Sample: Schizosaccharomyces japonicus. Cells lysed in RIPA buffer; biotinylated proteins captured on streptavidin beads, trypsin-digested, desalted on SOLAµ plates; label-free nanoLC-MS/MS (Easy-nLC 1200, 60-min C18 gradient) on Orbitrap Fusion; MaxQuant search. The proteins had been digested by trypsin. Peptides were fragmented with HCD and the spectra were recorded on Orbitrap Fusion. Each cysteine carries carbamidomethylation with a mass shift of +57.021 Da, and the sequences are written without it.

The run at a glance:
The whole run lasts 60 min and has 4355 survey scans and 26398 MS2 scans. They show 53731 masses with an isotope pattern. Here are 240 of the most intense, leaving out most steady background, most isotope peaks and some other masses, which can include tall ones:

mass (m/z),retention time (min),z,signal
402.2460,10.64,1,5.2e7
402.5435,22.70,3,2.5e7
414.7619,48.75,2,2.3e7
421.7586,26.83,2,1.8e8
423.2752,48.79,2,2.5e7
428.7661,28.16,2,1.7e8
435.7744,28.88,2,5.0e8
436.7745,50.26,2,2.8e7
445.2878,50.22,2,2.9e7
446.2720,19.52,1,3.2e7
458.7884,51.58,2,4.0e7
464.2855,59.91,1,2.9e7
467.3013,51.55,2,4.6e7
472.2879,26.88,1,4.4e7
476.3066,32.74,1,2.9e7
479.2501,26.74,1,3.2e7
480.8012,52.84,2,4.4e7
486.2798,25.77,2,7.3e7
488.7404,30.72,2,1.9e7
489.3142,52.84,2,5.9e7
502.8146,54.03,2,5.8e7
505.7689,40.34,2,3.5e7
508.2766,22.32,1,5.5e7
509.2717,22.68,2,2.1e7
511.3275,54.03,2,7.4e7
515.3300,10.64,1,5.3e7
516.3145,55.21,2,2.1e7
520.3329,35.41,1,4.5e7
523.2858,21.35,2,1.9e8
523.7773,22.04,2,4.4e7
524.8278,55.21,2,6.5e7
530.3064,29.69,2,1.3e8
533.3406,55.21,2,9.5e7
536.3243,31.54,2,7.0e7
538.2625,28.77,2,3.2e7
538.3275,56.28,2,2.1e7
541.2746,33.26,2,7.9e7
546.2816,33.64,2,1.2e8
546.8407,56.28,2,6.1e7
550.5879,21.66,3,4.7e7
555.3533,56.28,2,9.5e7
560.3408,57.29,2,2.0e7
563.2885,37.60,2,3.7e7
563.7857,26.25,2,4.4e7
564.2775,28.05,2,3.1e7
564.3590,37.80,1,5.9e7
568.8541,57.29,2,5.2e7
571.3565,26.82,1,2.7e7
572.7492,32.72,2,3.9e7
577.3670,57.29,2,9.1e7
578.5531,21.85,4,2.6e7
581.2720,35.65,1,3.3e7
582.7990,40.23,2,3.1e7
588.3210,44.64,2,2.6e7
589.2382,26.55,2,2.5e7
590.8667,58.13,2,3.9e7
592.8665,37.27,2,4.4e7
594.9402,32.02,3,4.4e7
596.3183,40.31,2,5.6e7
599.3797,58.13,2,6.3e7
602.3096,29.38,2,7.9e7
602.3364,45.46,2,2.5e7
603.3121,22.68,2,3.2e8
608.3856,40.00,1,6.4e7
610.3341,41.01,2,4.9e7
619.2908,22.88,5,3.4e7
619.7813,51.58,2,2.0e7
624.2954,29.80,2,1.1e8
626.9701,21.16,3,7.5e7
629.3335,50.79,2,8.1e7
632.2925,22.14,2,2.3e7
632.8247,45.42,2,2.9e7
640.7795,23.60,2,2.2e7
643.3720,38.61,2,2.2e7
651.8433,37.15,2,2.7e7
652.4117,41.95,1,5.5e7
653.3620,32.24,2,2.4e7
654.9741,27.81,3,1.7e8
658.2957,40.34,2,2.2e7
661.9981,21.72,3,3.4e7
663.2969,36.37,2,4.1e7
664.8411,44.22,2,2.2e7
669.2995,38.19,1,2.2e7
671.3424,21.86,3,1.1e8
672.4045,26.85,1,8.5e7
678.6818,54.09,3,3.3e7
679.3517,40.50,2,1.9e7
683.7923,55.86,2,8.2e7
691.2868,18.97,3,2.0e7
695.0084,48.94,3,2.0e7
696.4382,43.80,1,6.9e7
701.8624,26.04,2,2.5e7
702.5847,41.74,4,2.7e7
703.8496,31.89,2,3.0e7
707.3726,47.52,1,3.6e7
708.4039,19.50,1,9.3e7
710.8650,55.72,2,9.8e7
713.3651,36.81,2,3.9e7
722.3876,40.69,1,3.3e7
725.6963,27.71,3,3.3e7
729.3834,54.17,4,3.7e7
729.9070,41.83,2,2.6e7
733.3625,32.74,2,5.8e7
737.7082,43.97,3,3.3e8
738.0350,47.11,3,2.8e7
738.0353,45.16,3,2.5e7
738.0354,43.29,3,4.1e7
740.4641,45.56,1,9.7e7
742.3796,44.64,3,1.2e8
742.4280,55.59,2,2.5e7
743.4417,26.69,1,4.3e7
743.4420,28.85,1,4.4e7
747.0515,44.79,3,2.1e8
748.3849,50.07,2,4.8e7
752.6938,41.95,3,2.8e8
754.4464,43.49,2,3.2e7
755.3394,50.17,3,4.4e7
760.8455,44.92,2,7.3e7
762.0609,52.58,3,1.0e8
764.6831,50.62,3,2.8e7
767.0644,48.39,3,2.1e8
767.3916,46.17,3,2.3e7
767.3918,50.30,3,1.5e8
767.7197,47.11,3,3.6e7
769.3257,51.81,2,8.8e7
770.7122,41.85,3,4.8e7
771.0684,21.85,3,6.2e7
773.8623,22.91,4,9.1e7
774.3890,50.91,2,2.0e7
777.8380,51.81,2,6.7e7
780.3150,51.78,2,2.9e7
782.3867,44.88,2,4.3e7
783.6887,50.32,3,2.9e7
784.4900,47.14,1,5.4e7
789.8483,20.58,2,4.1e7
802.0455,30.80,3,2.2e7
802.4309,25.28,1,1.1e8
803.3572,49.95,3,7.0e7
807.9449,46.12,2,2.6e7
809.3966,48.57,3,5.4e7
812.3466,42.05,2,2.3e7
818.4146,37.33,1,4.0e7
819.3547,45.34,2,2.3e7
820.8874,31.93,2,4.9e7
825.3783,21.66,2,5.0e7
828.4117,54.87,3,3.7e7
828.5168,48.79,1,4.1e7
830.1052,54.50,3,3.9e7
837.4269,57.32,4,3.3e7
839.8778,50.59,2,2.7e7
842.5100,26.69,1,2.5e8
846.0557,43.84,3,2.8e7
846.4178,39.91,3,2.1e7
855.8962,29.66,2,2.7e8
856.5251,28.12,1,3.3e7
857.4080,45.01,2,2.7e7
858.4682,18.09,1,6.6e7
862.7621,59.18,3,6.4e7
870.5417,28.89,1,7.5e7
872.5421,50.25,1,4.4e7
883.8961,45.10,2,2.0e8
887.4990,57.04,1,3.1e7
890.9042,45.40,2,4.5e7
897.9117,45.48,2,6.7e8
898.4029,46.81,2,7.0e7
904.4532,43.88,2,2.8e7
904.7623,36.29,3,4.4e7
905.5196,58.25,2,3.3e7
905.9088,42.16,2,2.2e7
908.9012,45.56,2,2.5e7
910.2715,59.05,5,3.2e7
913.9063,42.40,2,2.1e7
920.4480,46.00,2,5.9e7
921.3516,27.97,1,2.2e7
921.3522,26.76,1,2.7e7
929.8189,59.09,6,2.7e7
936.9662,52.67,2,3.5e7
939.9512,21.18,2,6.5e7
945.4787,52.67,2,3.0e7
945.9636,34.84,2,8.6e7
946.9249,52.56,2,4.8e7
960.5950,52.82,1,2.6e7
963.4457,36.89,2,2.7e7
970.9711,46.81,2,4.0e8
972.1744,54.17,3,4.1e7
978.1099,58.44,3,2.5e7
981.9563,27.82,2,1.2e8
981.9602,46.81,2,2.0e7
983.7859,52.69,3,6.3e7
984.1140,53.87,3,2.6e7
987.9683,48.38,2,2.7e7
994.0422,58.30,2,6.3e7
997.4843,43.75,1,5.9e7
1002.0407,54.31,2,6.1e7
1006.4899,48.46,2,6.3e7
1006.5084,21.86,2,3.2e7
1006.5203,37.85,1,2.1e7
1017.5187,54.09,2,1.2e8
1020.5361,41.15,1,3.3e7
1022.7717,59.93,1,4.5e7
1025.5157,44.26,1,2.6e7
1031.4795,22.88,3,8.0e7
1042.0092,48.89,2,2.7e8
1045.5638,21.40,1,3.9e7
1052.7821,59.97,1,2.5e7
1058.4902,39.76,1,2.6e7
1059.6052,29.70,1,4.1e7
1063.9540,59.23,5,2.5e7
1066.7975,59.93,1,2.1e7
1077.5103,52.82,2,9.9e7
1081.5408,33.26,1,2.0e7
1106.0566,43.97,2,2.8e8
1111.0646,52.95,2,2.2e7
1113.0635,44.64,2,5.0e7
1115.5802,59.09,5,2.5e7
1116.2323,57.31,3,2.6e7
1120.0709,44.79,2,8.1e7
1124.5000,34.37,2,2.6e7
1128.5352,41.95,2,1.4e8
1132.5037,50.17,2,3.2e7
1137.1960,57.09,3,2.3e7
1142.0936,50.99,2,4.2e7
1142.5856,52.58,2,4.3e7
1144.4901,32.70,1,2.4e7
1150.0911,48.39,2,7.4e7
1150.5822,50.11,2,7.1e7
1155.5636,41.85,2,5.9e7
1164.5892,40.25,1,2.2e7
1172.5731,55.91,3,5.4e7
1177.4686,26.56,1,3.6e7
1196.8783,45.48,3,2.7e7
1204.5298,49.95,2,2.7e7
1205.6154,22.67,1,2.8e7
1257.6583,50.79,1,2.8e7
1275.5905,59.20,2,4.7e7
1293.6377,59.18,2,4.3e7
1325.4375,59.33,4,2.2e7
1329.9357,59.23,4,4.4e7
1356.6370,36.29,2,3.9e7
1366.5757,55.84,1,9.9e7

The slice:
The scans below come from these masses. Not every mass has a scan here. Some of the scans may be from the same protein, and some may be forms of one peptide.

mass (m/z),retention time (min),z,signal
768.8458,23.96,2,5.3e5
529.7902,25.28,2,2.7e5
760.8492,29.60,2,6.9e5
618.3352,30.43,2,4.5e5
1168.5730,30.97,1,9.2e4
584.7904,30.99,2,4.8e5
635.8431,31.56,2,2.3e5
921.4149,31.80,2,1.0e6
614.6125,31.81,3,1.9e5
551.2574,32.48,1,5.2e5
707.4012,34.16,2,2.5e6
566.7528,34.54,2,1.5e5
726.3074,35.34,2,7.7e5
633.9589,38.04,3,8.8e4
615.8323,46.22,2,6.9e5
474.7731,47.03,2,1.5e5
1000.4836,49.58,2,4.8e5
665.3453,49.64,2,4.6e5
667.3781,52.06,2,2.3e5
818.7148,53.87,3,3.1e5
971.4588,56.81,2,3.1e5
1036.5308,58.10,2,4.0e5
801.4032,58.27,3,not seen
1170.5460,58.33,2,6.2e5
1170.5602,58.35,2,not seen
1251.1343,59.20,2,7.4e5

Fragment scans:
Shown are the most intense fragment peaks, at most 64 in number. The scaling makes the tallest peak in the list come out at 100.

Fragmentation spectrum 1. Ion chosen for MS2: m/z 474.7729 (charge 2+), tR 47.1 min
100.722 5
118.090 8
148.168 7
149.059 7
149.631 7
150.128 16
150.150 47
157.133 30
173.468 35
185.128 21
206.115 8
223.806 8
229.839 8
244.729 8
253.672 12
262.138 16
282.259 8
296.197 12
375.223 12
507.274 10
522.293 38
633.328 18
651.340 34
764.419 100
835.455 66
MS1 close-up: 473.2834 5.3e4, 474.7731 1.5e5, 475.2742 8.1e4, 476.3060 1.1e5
Leading candidate: LALEFLDK
Estimated probability: 0.99
Next best: none close
From: Vacuolar proton pump subunit B (vma2, B6JXJ4)
Fragment assignments: y(6) = 764.419 | y(7) = 835.455 | y(4) = 522.293 | y(5) = 651.340 | a(2) = 157.133 | b(2) = 185.128 | y(5)-H2O = 633.328 | y(2) = 262.138 | y(3) = 375.223

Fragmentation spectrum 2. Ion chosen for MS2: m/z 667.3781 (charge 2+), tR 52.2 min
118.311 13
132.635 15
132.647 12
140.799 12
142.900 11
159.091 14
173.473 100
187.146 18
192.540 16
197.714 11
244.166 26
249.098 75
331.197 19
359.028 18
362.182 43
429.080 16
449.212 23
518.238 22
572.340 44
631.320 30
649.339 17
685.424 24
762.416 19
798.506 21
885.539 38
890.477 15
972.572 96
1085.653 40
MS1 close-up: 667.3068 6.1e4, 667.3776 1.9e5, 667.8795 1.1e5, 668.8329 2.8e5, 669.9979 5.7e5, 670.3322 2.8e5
Leading candidate: [Gln->pyro-Glu]-QHLSSLIAGLSPK
Estimated probability: 0.99
Next best: none close
From: Nucleolar protein 58 (nop58, B6JWG8)
Fragment assignments: y(10) = 972.572 | b(2) = 249.098 | y(6) = 572.340 | b(3) = 362.182 | y(11) = 1085.653 | y(9) = 885.539 | b(6)-H2O = 631.320 | y(2) = 244.166 | y(7) = 685.424 | b(4) = 449.212 | b(5)-H2O = 518.238 | y(8) = 798.506 | y(3) = 331.197 | b(7) = 762.416 | b(9) = 890.477

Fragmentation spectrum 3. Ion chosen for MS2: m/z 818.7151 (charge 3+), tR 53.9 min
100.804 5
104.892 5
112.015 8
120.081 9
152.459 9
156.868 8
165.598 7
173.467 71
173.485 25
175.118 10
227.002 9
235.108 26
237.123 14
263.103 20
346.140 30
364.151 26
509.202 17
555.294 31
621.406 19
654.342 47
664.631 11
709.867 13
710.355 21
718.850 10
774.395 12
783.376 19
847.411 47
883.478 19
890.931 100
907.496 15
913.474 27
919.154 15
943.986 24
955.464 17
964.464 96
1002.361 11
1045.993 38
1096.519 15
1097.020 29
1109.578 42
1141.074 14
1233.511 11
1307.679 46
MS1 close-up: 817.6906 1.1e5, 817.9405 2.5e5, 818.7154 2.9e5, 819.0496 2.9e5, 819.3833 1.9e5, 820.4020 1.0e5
Leading candidate: DFTYFSGAEEPTPEHIDMVLR
Estimated probability: 0.99
Next best: none close
From: Zuotin (zuo1, B6K3B0)
Fragment assignments: y(16)^2+ = 890.931 | y(17)^2+ = 964.464 | y(11)^2+ = 654.342 | y(15)^2+ = 847.411 | y(11) = 1307.679 | y(9) = 1109.578 | y(18)^2+ = 1045.993 | y(9)^2+ = 555.294 | b(3)-H2O = 346.140 | y(19)^2+ iso1 = 1097.020 | b(3) = 364.151 | a(2) = 235.108 | y(12)-NH3^2+ = 710.355 | b(2) = 263.103 | y(7) = 883.478 | y(13)^2+ = 783.376 | b(4)-H2O = 509.202 | y(17)-H2O^2+ = 955.464 | y(19)^2+ = 1096.519 | y(12)-H2O^2+ = 709.867 | y(1) = 175.118 | imm. F = 120.081

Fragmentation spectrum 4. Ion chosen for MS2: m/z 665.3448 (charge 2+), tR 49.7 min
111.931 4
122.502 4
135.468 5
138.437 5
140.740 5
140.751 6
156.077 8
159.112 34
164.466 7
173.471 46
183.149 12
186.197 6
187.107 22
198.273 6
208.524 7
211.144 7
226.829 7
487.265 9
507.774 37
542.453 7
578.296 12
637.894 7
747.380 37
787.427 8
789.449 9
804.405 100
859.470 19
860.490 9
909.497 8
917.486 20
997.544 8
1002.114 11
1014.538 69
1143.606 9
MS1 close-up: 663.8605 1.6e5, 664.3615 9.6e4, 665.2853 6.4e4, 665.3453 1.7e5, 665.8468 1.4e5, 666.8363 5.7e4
Leading candidate: SVEPIGPYFLAH
Estimated probability: 0.99
Next best: none close
From: Zuotin (zuo1, B6K3B0)
Fragment assignments: y(7) = 804.405 | y(9) = 1014.538 | y(9)^2+ = 507.774 | y(6) = 747.380 | a(2) = 159.112 | b(2) = 187.107 | y(8) = 917.486 | int(PI-CO) = 183.149 | y(4) = 487.265 | y(1) = 156.077 | int(PI) = 211.144

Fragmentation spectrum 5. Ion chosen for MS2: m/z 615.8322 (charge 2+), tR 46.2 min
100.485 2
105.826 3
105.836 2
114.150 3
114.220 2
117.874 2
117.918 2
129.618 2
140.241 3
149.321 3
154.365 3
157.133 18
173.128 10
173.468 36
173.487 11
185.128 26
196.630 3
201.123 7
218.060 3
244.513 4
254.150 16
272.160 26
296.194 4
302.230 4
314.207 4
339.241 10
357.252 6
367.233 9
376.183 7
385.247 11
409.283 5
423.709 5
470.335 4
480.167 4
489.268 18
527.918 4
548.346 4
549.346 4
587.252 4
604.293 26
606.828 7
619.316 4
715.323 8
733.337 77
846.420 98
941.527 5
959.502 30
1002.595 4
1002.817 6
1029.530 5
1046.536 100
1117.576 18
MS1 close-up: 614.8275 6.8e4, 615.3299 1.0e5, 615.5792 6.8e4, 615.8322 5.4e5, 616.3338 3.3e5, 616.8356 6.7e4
Leading candidate: LASLLEDLNDK
Estimated probability: 0.99
Next best: none close
From: Nucleolar protein 58 (nop58, B6JWG8)
Fragment assignments: y(9) = 1046.536 | y(7) = 846.420 | y(6) = 733.337 | y(8) = 959.502 | b(3) = 272.160 | b(2) = 185.128 | y(5) = 604.293 | a(2) = 157.133 | y(10) = 1117.576 | y(4) = 489.268 | b(3)-H2O = 254.150 | b(4) = 385.247 | int(SL-CO) = 173.128 | b(4)-H2O = 367.233 | y(6)-H2O = 715.323 | y(3) = 376.183 | parent-H2O^2+ = 606.828 | int(SL) = 201.123 | a(4) = 357.252 | y(7)^2+ = 423.709 | int(SLL-H2O) = 296.194 | int(SLL) = 314.207

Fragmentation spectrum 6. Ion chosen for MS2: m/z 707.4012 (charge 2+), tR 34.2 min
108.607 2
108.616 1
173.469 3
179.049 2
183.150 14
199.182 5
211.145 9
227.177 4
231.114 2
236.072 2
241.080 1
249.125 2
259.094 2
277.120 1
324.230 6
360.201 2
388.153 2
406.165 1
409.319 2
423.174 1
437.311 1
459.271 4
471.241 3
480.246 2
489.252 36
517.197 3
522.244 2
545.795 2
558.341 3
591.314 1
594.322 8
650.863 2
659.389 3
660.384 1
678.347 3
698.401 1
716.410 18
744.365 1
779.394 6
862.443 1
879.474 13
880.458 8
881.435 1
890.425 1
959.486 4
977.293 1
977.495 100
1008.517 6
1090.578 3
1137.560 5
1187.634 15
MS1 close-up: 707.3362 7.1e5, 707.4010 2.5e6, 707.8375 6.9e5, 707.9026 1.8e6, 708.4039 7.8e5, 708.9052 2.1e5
Leading candidate: LLPIPTTSTQQSK
Estimated probability: 0.99
Next best: none close
From: Nucleolar protein 58 (nop58, B6JWG8)
Fragment assignments: y(9) = 977.495 | y(9)^2+ = 489.252 | y(11) = 1187.634 | int(LP-CO) = 183.150 | int(LP) = 211.145 | y(11)^2+ = 594.322 | b(3) = 324.230 | y(7) = 779.394 | a(2) = 199.182 | b(2) = 227.177 | y(9)-H2O = 959.486 | y(6) = 678.347 | y(10) = 1090.578 | y(12)^2+ = 650.863 | y(9)-H2O^2+ = 480.246 | a(4) = 409.319 | y(10)^2+ = 545.795 | parent-H2O^2+ = 698.401 | b(4) = 437.311 | y(5) = 591.314
Probable second peptide in the scan: EFEEYGTVVNAR, 2+, precursor 707.34. Ions: b(2) = 277.120 | y(3) = 360.201 | b(3) = 406.165 | y(4) = 459.271 | y(5) = 558.341 | y(6) = 659.389 | y(7) = 716.410 | y(8) = 879.474 | y(9) = 1008.517 | y(10) = 1137.560

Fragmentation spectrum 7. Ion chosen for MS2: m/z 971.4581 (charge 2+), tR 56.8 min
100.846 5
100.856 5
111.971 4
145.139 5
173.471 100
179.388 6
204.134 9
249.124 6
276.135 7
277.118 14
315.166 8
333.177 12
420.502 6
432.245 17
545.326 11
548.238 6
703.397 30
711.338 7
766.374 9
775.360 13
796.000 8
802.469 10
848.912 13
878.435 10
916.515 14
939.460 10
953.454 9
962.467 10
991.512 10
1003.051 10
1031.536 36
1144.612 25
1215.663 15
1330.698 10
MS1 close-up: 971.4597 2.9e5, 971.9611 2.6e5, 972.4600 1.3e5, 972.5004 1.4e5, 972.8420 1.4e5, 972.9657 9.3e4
Leading candidate: FESTM[Oxidation]DALDNVSALVEGK
Estimated probability: 0.99
Next best: none close
From: Nucleolar protein 58 (nop58, B6JWG8)
Fragment assignments: y(10) = 1031.536 | y(7) = 703.397 | y(11) = 1144.612 | y(4) = 432.245 | y(12) = 1215.663 | b(2) = 277.118 | y(9) = 916.515 | y(3) = 333.177 | y(5) = 545.326 | y(13) = 1330.698 | parent-H2O^2+ = 962.467 | y(8) = 802.469 | parent-CH4SO^2+ = 939.460 | y(2) = 204.134 | y(3)-H2O = 315.166 | b(5)-CH4SO = 548.238 | a(2) = 249.124

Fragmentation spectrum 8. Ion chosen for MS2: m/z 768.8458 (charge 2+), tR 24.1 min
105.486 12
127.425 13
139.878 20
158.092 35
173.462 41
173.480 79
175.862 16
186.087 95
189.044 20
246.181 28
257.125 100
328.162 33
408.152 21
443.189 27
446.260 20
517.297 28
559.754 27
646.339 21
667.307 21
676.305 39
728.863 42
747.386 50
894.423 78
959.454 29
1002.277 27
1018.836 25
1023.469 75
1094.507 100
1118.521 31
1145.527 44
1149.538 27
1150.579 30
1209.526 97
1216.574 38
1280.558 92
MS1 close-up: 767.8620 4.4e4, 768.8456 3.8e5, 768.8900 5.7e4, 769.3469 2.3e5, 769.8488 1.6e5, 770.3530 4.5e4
Leading candidate: NAAADAEM[Oxidation]TEAAEVK
Estimated probability: 0.99
Next best: none close
From: Nucleolar protein 58 (nop58, B6JWG8)
Fragment assignments: y(10) = 1094.507 | b(3) = 257.125 | y(11) = 1209.526 | b(2) = 186.087 | y(12) = 1280.558 | y(8) = 894.423 | y(9) = 1023.469 | y(7) = 747.386 | y(11)-CH4SO = 1145.527 | y(13)^2+ = 676.305 | y(12)-CH4SO = 1216.574 | a(2) = 158.092 | b(4) = 328.162 | y(5) = 517.297 | y(2) = 246.181 | b(5) = 443.189 | y(13)-H2O^2+ = 667.307 | y(6) = 646.339 | y(4) = 446.260

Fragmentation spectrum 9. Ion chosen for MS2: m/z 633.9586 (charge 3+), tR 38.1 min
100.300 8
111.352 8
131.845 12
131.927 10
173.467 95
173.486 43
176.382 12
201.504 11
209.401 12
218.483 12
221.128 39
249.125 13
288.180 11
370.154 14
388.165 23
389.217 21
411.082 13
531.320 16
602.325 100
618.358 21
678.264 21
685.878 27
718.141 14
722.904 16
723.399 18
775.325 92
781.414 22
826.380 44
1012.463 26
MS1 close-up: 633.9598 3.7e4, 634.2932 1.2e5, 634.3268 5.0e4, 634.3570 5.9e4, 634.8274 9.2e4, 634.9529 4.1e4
Leading candidate: TFEYLDKDIPDDGESR
Estimated probability: 0.90
Next best: none close
From: Zuotin (zuo1, B6K3B0)
Fragment assignments: y(7) = 775.325 | y(14)^2+ = 826.380 | a(2) = 221.128 | b(8) = 1012.463 | y(7)^2+ = 388.165 | y(6) = 678.264 | b(2) = 249.125

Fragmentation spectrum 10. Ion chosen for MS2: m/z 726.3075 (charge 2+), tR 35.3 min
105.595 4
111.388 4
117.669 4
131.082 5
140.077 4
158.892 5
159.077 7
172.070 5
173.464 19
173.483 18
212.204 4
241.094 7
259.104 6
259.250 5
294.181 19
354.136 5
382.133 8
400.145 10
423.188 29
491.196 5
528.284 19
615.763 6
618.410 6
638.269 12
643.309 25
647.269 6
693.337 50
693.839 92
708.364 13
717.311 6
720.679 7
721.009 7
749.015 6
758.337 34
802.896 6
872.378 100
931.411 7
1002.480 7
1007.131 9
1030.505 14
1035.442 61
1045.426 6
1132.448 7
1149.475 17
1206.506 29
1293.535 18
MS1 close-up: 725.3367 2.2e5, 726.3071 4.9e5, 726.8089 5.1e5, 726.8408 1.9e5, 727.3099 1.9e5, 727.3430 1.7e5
Leading candidate: ASSGNYNDDSFFK
Estimated probability: 0.99
Next best: none close
From: Zuotin (zuo1, B6K3B0)
Fragment assignments: y(7) = 872.378 | y(8) = 1035.442 | y(6) = 758.337 | y(10) = 1206.506 | y(5) = 643.309 | y(4) = 528.284 | y(2) = 294.181 | y(11) = 1293.535 | y(9) = 1149.475 | y(11)-H2O^2+ = 638.269 | b(5)-NH3 = 400.145 | int(SGN-H2O) = 241.094 | b(2) = 159.077 | y(11)^2+ = 647.269 | int(SGN) = 259.104 | a(2) = 131.082 | int(GN) = 172.070

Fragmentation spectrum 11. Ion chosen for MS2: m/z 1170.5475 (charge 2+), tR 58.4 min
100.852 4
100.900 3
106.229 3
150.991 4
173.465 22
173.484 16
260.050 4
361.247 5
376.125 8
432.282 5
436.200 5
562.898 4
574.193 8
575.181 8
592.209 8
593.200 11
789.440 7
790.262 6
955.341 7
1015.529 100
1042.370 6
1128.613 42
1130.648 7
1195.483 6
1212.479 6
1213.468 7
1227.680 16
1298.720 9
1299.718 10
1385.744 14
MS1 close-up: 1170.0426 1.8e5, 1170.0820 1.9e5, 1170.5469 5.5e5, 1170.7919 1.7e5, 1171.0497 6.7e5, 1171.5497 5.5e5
Leading candidate: TNCSETDFSAVLPEDLEATLK
Estimated probability: 0.99
Next best: none close
From: Nucleolar protein 58 (nop58, B6JWG8)
Fragment assignments: y(9) = 1015.529 | y(10) = 1128.613 | y(11) = 1227.680 | y(13) = 1385.744 | y(12) iso1 = 1299.718 | y(12) = 1298.720 | b(5)-NH3 = 575.181 | b(5) = 592.209 | b(5)-H2O = 574.193 | b(3) = 376.125 | y(7) = 789.440 | b(8) = 955.341 | b(9) = 1042.370 | b(7)-H2O = 790.262 | b(11) = 1212.479 | y(4) = 432.282 | y(3) = 361.247

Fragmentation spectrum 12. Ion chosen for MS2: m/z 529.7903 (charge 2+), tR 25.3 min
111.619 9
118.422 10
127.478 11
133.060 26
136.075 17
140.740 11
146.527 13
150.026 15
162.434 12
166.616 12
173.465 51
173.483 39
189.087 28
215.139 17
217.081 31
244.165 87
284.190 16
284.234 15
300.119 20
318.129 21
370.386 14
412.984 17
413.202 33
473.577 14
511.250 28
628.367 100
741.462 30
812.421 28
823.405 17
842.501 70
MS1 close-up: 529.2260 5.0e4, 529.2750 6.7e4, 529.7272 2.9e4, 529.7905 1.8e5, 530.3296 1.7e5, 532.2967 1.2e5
Leading candidate: SETLVVADPK
Estimated probability: 0.90
Next best: none close
From: Nucleolar protein 58 (nop58, B6JWG8)
Fragment assignments: y(6) = 628.367 | y(2) = 244.165 | y(8) = 842.501 | b(4)-H2O = 413.202 | b(2) = 217.081 | y(7) = 741.462 | a(2) = 189.087 | b(3) = 318.129 | b(3)-H2O = 300.119 | int(TL) = 215.139

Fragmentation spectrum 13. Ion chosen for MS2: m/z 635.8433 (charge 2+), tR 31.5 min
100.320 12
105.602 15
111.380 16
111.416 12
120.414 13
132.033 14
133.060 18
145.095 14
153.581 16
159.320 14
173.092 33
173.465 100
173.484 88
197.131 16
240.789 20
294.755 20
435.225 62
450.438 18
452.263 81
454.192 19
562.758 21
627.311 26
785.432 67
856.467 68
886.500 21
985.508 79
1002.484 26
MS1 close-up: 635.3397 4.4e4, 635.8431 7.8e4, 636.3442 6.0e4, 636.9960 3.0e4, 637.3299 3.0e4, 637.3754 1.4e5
Leading candidate: TAIEASFVPHAK
Estimated probability: 0.90
Next best: none close
From: Zuotin (zuo1, B6K3B0)
Fragment assignments: y(4) = 452.263 | y(9) = 985.508 | y(8) = 856.467 | y(7) = 785.432 | b(2) = 173.092 | a(2) = 145.095

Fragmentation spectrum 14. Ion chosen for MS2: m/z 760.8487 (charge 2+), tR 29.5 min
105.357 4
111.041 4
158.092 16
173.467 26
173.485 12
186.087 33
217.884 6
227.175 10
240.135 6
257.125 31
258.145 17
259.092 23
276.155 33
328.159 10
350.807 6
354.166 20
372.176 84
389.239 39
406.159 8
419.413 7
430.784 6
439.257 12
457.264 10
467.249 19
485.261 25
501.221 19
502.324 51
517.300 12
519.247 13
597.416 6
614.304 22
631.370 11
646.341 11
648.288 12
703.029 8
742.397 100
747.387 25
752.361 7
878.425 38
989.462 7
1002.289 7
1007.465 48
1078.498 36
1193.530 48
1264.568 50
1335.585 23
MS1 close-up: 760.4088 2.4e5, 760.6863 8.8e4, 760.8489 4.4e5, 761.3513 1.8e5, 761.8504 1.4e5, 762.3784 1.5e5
Relative to scan 8, the neutral mass is about 15.99 Da lighter. Recurring here: that scan's b(2), b(3), b(4), y(5), y(6) and y(7). Moved by the same mass: scan 8's y(8) to 878.425, y(9) to 1007.465, y(10) to 1078.498, y(11) to 1193.530, y(12) to 1264.568.
Leading candidate: NAAADAEMTEAAEVK
Estimated probability: 0.90
Next best: NAAADAEMTEAAVEK, 0.10
From: Nucleolar protein 58 (nop58, B6JWG8)
Fragment assignments (top candidate): y(12) = 1264.568 | y(11) = 1193.530 | y(9) = 1007.465 | y(8) = 878.425 | y(10) = 1078.498 | b(2) = 186.087 | b(3) = 257.125 | y(7) = 747.387 | y(13) = 1335.585 | a(2) = 158.092 | y(5) = 517.300 | y(6) = 646.341 | b(4) = 328.159 | y(9)-H2O = 989.462

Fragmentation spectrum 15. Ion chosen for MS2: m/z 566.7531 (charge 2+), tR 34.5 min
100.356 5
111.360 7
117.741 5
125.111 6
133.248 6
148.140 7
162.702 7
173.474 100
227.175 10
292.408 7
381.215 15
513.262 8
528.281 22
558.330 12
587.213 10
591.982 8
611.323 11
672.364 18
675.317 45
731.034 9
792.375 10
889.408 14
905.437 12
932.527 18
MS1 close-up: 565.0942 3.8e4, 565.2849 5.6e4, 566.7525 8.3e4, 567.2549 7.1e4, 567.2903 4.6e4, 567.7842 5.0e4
Leading candidate: ENDVM[Oxidation]FFSK
Estimated probability: 0.99
Next best: none close
From: Zuotin (zuo1, B6K3B0)
Fragment assignments: y(5) = 675.317 | y(4) = 528.281 | y(3) = 381.215 | y(7) = 889.408 | y(5)-CH4SO = 611.323 | b(5)-H2O = 587.213

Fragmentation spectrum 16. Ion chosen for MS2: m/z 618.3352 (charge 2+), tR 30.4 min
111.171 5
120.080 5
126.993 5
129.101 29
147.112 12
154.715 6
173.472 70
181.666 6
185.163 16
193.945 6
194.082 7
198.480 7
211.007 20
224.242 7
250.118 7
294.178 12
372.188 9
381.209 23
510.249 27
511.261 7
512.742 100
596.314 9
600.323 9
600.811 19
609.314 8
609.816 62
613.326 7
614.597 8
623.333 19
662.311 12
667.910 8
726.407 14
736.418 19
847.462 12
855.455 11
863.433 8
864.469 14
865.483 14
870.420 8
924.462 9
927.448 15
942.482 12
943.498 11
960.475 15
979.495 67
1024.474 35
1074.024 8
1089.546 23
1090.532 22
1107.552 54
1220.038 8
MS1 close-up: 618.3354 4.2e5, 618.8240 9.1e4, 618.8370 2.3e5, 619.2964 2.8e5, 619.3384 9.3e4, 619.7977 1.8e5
Leading candidate: KQDQLIESFK
Estimated probability: 0.99
Next best: none close
From: Nucleolar protein 58 (nop58, B6JWG8)
Fragment assignments: y(8) = 979.495 | parent-NH3^2+ = 609.816 | y(9) = 1107.552 | y(1)-H2O = 129.101 | y(4) = 510.249 | y(3) = 381.209 | b(9) = 1089.546 | y(9)-NH3 = 1090.532 | y(5) = 623.333 | y(6) = 736.418 | b(6) = 726.407 | y(7) = 864.469 | b(8) = 942.482 | y(1) = 147.112 | y(2) = 294.178 | b(7) = 855.455 | b(8)-H2O = 924.462 | b(3) = 372.188 | parent-H2O^2+ = 609.314 | b(5) = 613.326 | imm. F = 120.080

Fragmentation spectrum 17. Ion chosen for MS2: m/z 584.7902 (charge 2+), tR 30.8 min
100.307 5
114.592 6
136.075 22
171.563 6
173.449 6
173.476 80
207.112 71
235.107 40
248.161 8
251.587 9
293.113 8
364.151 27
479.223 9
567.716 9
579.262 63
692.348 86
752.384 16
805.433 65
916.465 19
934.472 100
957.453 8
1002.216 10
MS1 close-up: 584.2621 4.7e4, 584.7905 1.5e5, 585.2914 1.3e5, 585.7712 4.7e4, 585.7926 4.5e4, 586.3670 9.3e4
Leading candidate: AYEILSDETK
Estimated probability: 0.99
Next best: none close
From: Zuotin (zuo1, B6K3B0)
Fragment assignments: y(8) = 934.472 | y(6) = 692.348 | a(2) = 207.112 | y(7) = 805.433 | y(5) = 579.262 | b(2) = 235.107 | b(3) = 364.151 | imm. Y = 136.075 | y(8)-H2O = 916.465 | y(2) = 248.161 | int(YE) = 293.113

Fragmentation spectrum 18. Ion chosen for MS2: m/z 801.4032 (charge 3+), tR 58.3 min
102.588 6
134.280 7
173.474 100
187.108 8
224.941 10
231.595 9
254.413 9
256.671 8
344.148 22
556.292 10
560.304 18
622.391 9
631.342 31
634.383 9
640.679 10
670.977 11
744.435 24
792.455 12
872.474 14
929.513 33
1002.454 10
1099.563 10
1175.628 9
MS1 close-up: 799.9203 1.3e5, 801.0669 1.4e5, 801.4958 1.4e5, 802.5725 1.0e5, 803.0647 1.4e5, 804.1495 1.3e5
Leading candidate: DVEVLM[Oxidation]ANLGDGELGQLAGEINK at M+1
Estimated probability: 0.90
Next best: none close
From: Zuotin (zuo1, B6K3B0)
Fragment assignments: y(9) = 929.513 | y(6) = 631.342 | y(7) = 744.435 | b(3) = 344.148 | y(5) = 560.304 | y(8) = 872.474 | b(5) = 556.292 | a(2) = 187.108

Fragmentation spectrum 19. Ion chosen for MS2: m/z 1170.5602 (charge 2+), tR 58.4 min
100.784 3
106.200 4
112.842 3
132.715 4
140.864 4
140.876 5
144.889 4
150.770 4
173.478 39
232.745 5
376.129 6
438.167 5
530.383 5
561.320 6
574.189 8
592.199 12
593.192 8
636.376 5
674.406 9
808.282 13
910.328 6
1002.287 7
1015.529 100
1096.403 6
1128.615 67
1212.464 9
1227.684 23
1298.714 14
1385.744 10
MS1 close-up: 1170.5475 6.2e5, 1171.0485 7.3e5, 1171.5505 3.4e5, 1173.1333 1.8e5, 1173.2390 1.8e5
The same precursor as scan 11 and at about the same time. The peaks in common include scan 11's b(3), b(5), b(11), y(9), y(10), y(11), y(12) and y(13).
Leading candidate: TNCSETDFSAVLPEDLEATLK
Estimated probability: 0.90
Next best: none close
From: Nucleolar protein 58 (nop58, B6JWG8)
Fragment assignments: y(9) = 1015.529 | y(10) = 1128.615 | y(11) = 1227.684 | y(12) = 1298.714 | b(7) = 808.282 | b(5) = 592.199 | y(13) = 1385.744 | y(6) = 674.406 | b(11) = 1212.464 | b(5)-H2O = 574.189 | b(3) = 376.129 | b(10)-NH3 = 1096.403 | y(5) = 561.320

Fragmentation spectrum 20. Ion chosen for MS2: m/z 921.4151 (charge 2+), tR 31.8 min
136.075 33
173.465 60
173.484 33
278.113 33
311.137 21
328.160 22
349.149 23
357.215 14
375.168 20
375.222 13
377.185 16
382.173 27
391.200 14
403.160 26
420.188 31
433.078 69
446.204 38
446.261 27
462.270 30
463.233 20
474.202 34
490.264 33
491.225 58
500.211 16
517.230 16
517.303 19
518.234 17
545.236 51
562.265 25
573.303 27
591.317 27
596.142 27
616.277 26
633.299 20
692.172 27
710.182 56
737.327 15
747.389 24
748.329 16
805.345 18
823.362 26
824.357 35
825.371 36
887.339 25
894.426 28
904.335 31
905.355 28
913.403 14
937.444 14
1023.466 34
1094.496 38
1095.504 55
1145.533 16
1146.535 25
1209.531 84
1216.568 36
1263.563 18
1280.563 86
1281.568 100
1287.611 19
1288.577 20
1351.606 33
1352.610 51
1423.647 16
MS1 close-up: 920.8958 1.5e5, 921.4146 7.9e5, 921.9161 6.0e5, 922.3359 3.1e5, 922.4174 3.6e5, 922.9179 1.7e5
Against scan 8, this peptide measures about 305.14 Da heavier. Recurring here: scan 8's y(4), y(5), y(7), y(8), y(9), y(10), y(11) and y(12). Shifted by that mass: that scan's b(2) to 491.225 (b(5) here), b(3) to 562.265 (b(6) here), b(4) to 633.299 (b(7) here), b(5) to 748.329 (b(8) here).
Leading candidate: AAYNAAADAEM[Oxidation]TEAAEVK
Estimated probability: 0.99
Next best: none close
From: Nucleolar protein 58 (nop58, B6JWG8)
Fragment assignments: y(12) iso1 = 1281.568 | y(12) = 1280.563 | y(11) = 1209.531 | b(5) = 491.225 | y(13) iso1 = 1352.610 | b(6)-NH3 = 545.236 | y(10) = 1094.496 | y(12)-CH4SO = 1216.568 | b(5)-NH3 = 474.202 | y(9) = 1023.466 | imm. Y = 136.075 | y(13) = 1351.606 | b(4) = 420.188 | y(8) = 894.426 | y(4) = 446.261 | b(4)-NH3 = 403.160 | b(7)-NH3 = 616.277 | b(6) = 562.265 | y(7) = 747.389 | int(AYN) = 349.149 | int(NAAA) = 328.160 | a(5) = 463.233 | b(7) = 633.299 | y(13)-CH4SO = 1287.611 | y(5) = 517.303 | y(11)-CH4SO = 1145.533 | b(8) = 748.329 | y(3)-H2O = 357.215 | y(3) = 375.222

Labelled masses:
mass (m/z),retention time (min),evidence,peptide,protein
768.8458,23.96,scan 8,NAAADAEM[Oxidation]TEAAEVK,nop58
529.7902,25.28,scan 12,SETLVVADPK,nop58
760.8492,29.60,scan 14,NAAADAEMTEAAEVK,nop58
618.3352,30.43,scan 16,KQDQLIESFK,nop58
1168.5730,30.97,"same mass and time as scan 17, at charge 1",AYEILSDETK,zuo1
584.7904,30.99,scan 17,AYEILSDETK,zuo1
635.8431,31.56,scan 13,TAIEASFVPHAK,zuo1
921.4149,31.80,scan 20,AAYNAAADAEM[Oxidation]TEAAEVK,nop58
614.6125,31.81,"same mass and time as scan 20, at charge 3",AAYNAAADAEM[Oxidation]TEAAEVK,nop58
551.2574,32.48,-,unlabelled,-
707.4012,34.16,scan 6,LLPIPTTSTQQSK,nop58
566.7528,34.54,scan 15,ENDVM[Oxidation]FFSK,zuo1
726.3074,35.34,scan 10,ASSGNYNDDSFFK,zuo1
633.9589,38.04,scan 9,TFEYLDKDIPDDGESR,zuo1
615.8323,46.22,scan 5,LASLLEDLNDK,nop58
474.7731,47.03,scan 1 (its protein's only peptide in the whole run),LALEFLDK,vma2 (rests on one peptide)
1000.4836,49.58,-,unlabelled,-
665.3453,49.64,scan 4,SVEPIGPYFLAH,zuo1
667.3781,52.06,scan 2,[Gln->pyro-Glu]-QHLSSLIAGLSPK,nop58
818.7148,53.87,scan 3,DFTYFSGAEEPTPEHIDMVLR,zuo1
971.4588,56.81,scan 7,FESTM[Oxidation]DALDNVSALVEGK,nop58
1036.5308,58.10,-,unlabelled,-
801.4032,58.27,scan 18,DVEVLM[Oxidation]ANLGDGELGQLAGEINK at M+1,zuo1
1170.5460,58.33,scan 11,TNCSETDFSAVLPEDLEATLK,nop58
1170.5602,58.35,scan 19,TNCSETDFSAVLPEDLEATLK,nop58
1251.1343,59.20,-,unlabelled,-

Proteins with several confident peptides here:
- Scans 2, 5, 6, 7, 8, 11, 12, 14, 16, 19 and 20: 9 peptides of Nucleolar protein 58 (nop58, B6JWG8). These scans cover residues 23-32, 49-66, 71-91, 121-133, 215-235, 405-417 and 424-441 of its 498 residues.
- Scans 3, 4, 9, 10, 13, 15, 17 and 18: 8 peptides of Zuotin (zuo1, B6K3B0). These scans cover residues 14-25, 33-44, 131-143, 148-157, 231-246, 363-406 and 434-442 of its 442 residues.